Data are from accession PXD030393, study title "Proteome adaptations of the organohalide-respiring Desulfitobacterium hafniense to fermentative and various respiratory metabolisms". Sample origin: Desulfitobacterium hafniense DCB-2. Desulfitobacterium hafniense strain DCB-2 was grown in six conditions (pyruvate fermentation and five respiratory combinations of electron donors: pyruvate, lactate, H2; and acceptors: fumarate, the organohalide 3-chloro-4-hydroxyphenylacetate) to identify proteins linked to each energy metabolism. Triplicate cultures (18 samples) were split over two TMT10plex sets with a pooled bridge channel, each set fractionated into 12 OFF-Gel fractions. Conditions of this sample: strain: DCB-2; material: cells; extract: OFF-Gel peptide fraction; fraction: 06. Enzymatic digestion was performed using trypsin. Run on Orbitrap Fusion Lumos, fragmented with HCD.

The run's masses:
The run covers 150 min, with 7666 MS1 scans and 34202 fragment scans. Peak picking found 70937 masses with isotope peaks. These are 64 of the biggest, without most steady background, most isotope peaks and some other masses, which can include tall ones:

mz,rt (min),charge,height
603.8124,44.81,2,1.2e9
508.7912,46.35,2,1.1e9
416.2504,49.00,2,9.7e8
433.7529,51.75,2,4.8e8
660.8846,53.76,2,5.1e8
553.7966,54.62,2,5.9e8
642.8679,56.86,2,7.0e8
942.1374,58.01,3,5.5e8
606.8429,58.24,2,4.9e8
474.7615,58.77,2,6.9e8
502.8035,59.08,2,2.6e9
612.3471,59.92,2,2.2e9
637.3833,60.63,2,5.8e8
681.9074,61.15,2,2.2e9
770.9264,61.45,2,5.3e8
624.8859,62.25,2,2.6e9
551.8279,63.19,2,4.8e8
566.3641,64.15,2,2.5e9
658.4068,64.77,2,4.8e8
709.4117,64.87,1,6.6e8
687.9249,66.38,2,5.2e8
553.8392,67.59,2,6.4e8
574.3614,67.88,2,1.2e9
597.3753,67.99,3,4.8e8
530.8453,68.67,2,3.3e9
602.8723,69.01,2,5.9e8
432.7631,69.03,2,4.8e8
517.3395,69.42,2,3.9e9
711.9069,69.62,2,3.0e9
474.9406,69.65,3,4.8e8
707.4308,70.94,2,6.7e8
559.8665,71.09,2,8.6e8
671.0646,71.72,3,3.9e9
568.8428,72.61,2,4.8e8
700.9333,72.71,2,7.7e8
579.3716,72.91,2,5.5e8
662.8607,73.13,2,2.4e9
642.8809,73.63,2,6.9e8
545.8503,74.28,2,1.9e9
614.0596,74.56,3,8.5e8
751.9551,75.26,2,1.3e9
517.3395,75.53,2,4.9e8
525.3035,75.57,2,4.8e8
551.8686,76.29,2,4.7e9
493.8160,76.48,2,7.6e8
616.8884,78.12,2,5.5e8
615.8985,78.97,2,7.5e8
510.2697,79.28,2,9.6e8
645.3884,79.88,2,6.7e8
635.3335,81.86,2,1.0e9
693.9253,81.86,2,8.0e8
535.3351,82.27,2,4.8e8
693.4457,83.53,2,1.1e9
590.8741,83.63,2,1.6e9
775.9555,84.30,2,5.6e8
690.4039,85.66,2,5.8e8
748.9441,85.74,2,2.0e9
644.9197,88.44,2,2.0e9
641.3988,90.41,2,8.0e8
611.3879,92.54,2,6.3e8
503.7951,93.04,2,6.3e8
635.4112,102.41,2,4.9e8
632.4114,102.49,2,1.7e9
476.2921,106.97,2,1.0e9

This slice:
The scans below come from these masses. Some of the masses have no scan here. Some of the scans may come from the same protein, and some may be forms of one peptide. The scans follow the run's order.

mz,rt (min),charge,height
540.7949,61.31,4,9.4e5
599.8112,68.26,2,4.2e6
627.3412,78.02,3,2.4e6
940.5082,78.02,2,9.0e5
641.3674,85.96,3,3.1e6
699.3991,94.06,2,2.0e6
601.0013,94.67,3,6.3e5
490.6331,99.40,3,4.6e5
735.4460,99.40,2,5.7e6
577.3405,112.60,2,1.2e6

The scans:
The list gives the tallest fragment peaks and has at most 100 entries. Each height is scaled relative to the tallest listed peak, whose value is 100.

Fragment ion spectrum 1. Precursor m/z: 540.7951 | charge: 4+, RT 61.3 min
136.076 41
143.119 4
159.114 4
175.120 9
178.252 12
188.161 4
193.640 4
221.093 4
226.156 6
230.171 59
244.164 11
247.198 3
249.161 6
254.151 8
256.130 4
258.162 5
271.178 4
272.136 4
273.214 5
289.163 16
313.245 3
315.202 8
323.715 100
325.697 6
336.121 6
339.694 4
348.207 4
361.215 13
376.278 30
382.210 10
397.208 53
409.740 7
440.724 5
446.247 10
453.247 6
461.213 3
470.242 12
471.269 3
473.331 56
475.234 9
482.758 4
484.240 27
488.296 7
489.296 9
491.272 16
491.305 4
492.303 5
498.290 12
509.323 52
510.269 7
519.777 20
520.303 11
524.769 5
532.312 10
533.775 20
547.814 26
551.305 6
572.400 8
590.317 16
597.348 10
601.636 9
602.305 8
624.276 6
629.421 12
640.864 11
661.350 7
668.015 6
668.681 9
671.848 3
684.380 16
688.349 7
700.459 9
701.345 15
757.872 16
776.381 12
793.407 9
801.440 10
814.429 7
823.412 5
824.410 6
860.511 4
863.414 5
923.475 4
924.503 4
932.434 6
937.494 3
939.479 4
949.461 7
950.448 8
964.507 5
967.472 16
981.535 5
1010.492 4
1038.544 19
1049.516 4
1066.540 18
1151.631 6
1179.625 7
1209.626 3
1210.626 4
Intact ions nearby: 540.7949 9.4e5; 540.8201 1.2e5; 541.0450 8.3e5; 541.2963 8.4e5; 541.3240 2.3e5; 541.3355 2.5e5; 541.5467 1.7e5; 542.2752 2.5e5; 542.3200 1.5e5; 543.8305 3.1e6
ID: [+229.1629]-REYDSSVIYGDNRK[+229.1629]
Certainty: 0.99
Other possibilities: nothing close
From: NAD-dependent epimerase/dehydratase (Dhaf_4463, B8FVR4)
Labelled peaks: 376.278 (y1+), 323.715 (y3++), 409.740 (y5++), 981.535 (y6+), 491.272 (y6++), 547.814 (y7++), 597.348 (y8++), 640.864 (y9++), 684.380 (y10++), 193.640 (b1++), 258.162 (b2++), 339.694 (b3++), 793.407 (b4+), 397.208 (b4++), 440.724 (b5++), 967.472 (b6+), 484.240 (b6++), 1066.540 (b7+), 533.775 (b7++), 1179.625 (b8+), 590.317 (b8++), 671.848 (b9++), 757.872 (b11++), 315.202 (y3-NH3++), 801.440 (y5-NH3+), 964.507 (y6-NH3+), 482.758 (y6-NH3++), 498.290 (b2-NH3+), 661.350 (b3-NH3+), 776.381 (b4-NH3+), 863.414 (b5-NH3+), 949.461 (b6-H2O+), 950.448 (b6-NH3+), 475.234 (b6-H2O++), 1049.516 (b7-NH3+), 524.769 (b7-H2O++), 939.479 (a6+), 1038.544 (a7+), 1151.631 (a8+), 221.093 (internal YG), 336.121 (internal YGD), 136.076 (immonium Y), 230.171 (intact tag)

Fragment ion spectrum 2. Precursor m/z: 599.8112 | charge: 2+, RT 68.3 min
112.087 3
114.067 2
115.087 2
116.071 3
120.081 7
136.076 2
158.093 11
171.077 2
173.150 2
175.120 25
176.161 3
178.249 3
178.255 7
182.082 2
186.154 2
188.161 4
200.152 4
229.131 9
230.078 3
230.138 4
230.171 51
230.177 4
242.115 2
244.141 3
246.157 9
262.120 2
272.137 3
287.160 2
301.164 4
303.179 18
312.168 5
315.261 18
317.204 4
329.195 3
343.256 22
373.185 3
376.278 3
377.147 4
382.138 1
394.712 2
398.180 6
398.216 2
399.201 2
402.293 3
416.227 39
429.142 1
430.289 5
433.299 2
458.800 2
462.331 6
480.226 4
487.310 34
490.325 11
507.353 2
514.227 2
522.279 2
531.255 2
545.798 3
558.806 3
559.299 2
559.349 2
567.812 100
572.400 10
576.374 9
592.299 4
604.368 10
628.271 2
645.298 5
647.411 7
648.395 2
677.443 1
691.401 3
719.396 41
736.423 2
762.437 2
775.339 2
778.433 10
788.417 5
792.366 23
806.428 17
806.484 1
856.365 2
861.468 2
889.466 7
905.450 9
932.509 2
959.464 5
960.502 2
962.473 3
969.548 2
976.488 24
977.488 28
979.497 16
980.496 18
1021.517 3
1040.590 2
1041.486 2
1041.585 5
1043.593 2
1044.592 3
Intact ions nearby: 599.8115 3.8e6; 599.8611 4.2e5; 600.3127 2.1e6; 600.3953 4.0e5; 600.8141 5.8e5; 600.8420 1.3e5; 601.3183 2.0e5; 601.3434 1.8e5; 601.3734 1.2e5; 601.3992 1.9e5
ID: [+229.1629]-IFNDSM[+15.9949]AR
Certainty: 0.99
Other possibilities: nothing close
From: S-adenosyl-L-methionine-dependent methyltransferase (Dhaf_1131, B8FZW7)
Labelled peaks: 175.120 (y1+), 246.157 (y2+), 480.226 (y4+), 856.365 (y7+), 343.256 (b1+), 490.325 (b2+), 604.368 (b3+), 719.396 (b4+), 806.428 (b5+), 158.093 (y1-NH3+), 229.131 (y2-NH3+), 329.195 (y3-CH4SO+), 416.227 (y4-CH4SO+), 531.255 (y5-CH4SO+), 645.298 (y6-CH4SO+), 792.366 (y7-CH4SO+), 788.417 (b5-H2O+), 889.466 (b6-CH4SO+), 960.502 (b7-CH4SO+), 315.261 (a1+), 462.331 (a2+), 576.374 (a3+), 691.401 (a4+), 778.433 (a5+), 567.812 (precursor-CH4SO++), 377.147 (internal FND), 112.087 (immonium R-NH3), 120.081 (immonium F), 230.171 (intact tag)

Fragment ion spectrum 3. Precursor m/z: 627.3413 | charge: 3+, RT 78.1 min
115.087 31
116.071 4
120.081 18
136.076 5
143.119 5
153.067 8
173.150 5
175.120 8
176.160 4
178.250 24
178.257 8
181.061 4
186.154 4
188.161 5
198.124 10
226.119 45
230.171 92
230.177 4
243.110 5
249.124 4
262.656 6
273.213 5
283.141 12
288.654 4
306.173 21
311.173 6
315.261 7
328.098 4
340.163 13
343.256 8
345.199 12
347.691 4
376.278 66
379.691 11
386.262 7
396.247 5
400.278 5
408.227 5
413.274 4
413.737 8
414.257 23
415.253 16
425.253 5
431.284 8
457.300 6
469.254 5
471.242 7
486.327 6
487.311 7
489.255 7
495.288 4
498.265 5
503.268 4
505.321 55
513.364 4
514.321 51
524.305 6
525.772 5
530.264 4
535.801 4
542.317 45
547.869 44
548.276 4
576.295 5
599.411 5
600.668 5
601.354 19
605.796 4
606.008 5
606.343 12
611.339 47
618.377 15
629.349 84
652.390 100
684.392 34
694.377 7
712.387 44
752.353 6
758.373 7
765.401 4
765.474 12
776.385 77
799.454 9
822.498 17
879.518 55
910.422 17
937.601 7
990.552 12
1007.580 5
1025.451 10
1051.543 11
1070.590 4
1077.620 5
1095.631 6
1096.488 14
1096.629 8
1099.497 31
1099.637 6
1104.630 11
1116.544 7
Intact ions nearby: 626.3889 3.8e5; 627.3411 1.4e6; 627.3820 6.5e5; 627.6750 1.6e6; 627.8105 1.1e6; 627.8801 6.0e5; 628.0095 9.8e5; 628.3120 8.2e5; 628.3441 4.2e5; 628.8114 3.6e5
ID: [+229.1629]-PSQSM[+15.9949]PQGGIFEK[+229.1629]
Certainty: 0.99
Other possibilities: nothing close
From: Large ribosomal subunit protein uL24 (rplX, Q250M1)
Labelled peaks: 376.278 (y1+), 505.321 (y2+), 652.390 (y3+), 765.474 (y4+), 822.498 (y5+), 879.518 (y6+), 1007.580 (y7+), 1104.630 (y8+), 414.257 (b2+), 542.317 (b3+), 629.349 (b4+), 776.385 (b5+), 487.311 (y2-H2O+), 990.552 (y7-NH3+), 495.288 (y7-H2O++), 396.247 (b2-H2O+), 524.305 (b3-H2O+), 611.339 (b4-H2O+), 712.387 (b5-CH4SO+), 758.373 (b5-H2O+), 1051.543 (b9-CH4SO+), 386.262 (a2+), 514.321 (a3+), 601.354 (a4+), 606.008 (precursor-CH4SO+++), 198.124 (internal PQ-CO), 226.119 (internal PQ), 243.110 (internal QGG), 283.141 (internal PQG), 340.163 (internal PQGG), 120.081 (immonium F), 230.171 (intact tag)

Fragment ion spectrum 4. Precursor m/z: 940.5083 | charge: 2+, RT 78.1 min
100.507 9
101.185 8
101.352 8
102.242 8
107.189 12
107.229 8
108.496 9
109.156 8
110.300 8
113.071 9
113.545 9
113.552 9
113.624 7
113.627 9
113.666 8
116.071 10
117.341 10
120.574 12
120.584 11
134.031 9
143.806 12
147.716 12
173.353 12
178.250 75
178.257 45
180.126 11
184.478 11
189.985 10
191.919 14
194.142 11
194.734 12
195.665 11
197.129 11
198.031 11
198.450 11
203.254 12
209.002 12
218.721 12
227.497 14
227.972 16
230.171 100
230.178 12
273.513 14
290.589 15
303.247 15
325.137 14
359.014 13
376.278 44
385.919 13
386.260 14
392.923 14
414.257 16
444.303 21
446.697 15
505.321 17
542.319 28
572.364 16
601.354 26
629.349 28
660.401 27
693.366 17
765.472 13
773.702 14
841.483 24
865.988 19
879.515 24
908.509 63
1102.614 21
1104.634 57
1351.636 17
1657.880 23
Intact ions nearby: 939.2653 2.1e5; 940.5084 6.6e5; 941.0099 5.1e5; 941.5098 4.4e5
The same neutral mass as scan 3, in a different charge state and at about the same time. Recurring here: scan 3's b2+, b3+, b4+, y1+, y2+, y4+, y6+ and y8+.
ID: [+229.1629]-PSQSM[+15.9949]PQGGIFEK[+229.1629]
Certainty: 0.99
Other possibilities: nothing close
From: Large ribosomal subunit protein uL24 (rplX, Q250M1)
Labelled peaks: 376.278 (y1+), 505.321 (y2+), 765.472 (y4+), 879.515 (y6+), 1104.634 (y8+), 414.257 (b2+), 542.319 (b3+), 629.349 (b4+), 386.260 (a2+), 601.354 (a4+), 908.509 (precursor-CH4SO++), 230.171 (intact tag)

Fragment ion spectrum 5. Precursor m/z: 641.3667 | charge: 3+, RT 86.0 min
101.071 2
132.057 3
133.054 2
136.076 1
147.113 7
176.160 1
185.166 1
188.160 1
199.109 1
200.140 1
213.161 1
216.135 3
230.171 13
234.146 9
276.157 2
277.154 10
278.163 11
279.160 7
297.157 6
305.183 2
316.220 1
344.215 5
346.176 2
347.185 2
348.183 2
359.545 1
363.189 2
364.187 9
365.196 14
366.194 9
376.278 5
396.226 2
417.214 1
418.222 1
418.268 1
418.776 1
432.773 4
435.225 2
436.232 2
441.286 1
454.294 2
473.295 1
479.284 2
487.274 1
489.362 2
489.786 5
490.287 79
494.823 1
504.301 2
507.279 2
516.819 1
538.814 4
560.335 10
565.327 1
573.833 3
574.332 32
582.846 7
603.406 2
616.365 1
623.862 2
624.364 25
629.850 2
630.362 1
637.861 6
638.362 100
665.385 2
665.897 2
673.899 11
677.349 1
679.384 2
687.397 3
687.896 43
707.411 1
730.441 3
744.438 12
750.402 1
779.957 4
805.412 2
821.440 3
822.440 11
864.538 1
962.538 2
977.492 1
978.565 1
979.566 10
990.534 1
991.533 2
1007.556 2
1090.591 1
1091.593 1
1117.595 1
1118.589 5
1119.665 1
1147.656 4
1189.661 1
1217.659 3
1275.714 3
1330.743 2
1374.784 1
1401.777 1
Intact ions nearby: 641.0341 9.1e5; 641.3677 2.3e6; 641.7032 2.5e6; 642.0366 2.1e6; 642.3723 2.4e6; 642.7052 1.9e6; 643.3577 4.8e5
ID: [+229.1629]-QEW[+3.9949]QTALTQNIK[+229.1629]
Certainty: 0.40
Other possibilities: other (0.60)
From: S-adenosyl-L-methionine-dependent methyltransferase (Dhaf_1131, B8FZW7), if the peptide is right
Labelled peaks: 376.278 (y1+), 489.362 (y2+), 603.406 (y3+), 487.274 (b2+), 677.349 (b3+), 805.412 (b4+), 977.492 (b6+), 101.071 (immonium Q), 230.171 (intact tag)

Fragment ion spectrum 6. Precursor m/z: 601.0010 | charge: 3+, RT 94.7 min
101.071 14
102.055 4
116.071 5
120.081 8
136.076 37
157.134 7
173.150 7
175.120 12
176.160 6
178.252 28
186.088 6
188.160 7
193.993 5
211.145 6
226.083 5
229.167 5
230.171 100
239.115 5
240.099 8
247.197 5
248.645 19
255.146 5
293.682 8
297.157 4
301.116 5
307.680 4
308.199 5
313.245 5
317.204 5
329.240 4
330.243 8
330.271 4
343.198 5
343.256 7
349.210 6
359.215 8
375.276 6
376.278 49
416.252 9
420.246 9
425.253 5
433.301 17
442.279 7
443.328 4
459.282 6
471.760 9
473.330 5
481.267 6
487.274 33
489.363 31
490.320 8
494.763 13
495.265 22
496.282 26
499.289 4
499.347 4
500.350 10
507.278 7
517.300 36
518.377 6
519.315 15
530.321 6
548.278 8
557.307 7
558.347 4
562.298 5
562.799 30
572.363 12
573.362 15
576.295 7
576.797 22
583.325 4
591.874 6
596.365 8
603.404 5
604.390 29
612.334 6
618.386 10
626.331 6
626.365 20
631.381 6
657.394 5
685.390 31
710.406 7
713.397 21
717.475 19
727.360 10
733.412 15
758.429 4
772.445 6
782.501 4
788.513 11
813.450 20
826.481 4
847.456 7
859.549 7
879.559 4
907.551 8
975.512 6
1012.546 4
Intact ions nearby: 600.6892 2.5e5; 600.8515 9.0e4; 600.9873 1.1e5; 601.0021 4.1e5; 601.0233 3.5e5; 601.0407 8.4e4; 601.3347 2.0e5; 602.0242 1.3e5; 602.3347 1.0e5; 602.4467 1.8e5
ID: [+229.1629]-W[+3.9949]VVDNQLSPSPLGR
Certainty: 0.40
Other possibilities: other (0.60)
From: S-adenosyl-L-methionine-dependent methyltransferase (Dhaf_1131, B8FZW7), if the peptide is right
Labelled peaks: 175.120 (y1+), 442.279 (y4+), 626.365 (y6+), 713.397 (y7+), 826.481 (y8+), 420.246 (b1+), 519.315 (b2+), 618.386 (b3+), 733.412 (b4+), 847.456 (b5+), 975.512 (b6+), 425.253 (y4-NH3+), 101.071 (immonium Q), 230.171 (intact tag)

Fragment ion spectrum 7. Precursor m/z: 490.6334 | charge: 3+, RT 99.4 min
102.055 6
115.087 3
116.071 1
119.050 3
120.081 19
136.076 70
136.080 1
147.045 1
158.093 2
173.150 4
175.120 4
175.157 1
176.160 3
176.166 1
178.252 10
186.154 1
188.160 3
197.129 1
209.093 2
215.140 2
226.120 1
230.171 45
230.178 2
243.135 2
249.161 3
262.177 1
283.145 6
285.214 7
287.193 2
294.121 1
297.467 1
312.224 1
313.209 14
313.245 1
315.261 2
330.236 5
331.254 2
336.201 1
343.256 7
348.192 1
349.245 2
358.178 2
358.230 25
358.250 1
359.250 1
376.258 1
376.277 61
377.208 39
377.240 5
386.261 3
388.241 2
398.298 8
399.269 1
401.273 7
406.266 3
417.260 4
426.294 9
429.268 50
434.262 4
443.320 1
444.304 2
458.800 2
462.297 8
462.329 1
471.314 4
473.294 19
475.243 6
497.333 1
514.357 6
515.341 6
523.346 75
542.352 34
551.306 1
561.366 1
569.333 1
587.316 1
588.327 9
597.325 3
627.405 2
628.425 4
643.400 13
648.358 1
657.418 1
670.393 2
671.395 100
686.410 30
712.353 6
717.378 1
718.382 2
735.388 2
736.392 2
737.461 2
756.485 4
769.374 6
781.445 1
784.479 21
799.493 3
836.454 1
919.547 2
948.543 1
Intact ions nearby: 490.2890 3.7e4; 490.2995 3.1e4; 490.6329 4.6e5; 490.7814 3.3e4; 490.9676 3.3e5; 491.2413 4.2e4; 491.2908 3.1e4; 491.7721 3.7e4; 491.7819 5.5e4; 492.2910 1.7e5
ID: [+229.1629]-QALEIYFK[+229.1629]
Certainty: 0.99
Other possibilities: nothing close
From: NAD-dependent epimerase/dehydratase (Dhaf_4463, B8FVR4)
Labelled peaks: 376.277 (y1+), 523.346 (y2+), 262.177 (y2++), 686.410 (y3+), 799.493 (y4+), 358.230 (b1+), 429.268 (b2+), 542.352 (b3+), 671.395 (b4+), 784.479 (b5+), 359.250 (y1-NH3+), 330.236 (a1+), 401.273 (a2+), 514.357 (a3+), 643.400 (a4+), 756.485 (a5+), 215.140 (internal LE-CO), 243.135 (internal LE), 102.055 (immonium E), 120.081 (immonium F), 136.076 (immonium Y), 230.171 (intact tag)

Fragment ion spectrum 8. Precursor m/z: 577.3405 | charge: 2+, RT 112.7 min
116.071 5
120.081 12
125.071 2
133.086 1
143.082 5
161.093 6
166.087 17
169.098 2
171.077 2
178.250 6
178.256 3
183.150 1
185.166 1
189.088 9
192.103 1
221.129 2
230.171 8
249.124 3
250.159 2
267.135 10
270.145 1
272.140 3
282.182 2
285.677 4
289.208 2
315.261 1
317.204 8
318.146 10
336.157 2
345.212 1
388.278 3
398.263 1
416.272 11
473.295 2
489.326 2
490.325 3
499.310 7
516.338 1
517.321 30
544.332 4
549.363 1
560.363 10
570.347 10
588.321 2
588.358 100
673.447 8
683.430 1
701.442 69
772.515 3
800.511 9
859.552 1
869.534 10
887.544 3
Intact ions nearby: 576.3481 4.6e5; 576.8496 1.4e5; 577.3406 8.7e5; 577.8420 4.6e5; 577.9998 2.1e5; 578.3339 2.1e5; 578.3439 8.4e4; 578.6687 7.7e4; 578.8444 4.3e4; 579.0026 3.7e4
ID: [+229.1629]-SVTALVSTF
Certainty: 0.99
Other possibilities: nothing close
From: S-adenosyl-L-methionine-dependent methyltransferase (Dhaf_1131, B8FZW7)
Labelled peaks: 166.087 (y1+), 267.135 (y2+), 317.204 (b1+), 416.272 (b2+), 517.321 (b3+), 588.358 (b4+), 701.442 (b5+), 800.511 (b6+), 887.544 (b7+), 249.124 (y2-H2O+), 336.157 (y3-H2O+), 398.263 (b2-H2O+), 499.310 (b3-H2O+), 570.347 (b4-H2O+), 683.430 (b5-H2O+), 869.534 (b7-H2O+), 289.208 (a1+), 388.278 (a2+), 489.326 (a3+), 560.363 (a4+), 673.447 (a5+), 772.515 (a6+), 859.552 (a7+), 161.093 (internal ST-CO), 171.077 (internal ST-H2O), 189.088 (internal ST), 120.081 (immonium F), 230.171 (intact tag)

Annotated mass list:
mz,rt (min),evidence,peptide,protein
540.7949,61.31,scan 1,[+229.1629]-REYDSSVIYGDNRK[+229.1629],NAD-dependent epimerase/dehydratase (B8FVR4)
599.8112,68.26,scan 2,[+229.1629]-IFNDSM[+15.9949]AR,S-adenosyl-L-methionine-dependent methyltransferase (B8FZW7)
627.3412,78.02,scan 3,[+229.1629]-PSQSM[+15.9949]PQGGIFEK[+229.1629],rplX
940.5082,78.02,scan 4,[+229.1629]-PSQSM[+15.9949]PQGGIFEK[+229.1629],rplX
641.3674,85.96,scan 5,[+229.1629]-QEW[+3.9949]QTALTQNIK[+229.1629] (only a guess),"S-adenosyl-L-methionine-dependent methyltransferase (B8FZW7), if the peptide is right"
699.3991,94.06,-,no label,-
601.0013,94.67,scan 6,[+229.1629]-W[+3.9949]VVDNQLSPSPLGR (only a guess),"S-adenosyl-L-methionine-dependent methyltransferase (B8FZW7), if the peptide is right"
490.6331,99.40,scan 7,[+229.1629]-QALEIYFK[+229.1629],NAD-dependent epimerase/dehydratase (B8FVR4)
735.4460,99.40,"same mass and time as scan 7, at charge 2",[+229.1629]-QALEIYFK[+229.1629],NAD-dependent epimerase/dehydratase (B8FVR4)
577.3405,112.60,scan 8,[+229.1629]-SVTALVSTF,S-adenosyl-L-methionine-dependent methyltransferase (B8FZW7)

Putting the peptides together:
- Scans 1 and 7: 2 peptides of NAD-dependent epimerase/dehydratase (Dhaf_4463, B8FVR4). These scans cover residues 146-153 and 261-274 of its 285 residues.
- Scans 2 and 8: 2 peptides of S-adenosyl-L-methionine-dependent methyltransferase (Dhaf_1131, B8FZW7). These scans cover residues 5-13 and 26-33 of its 304 residues. Scans 5 and 6 may belong here too.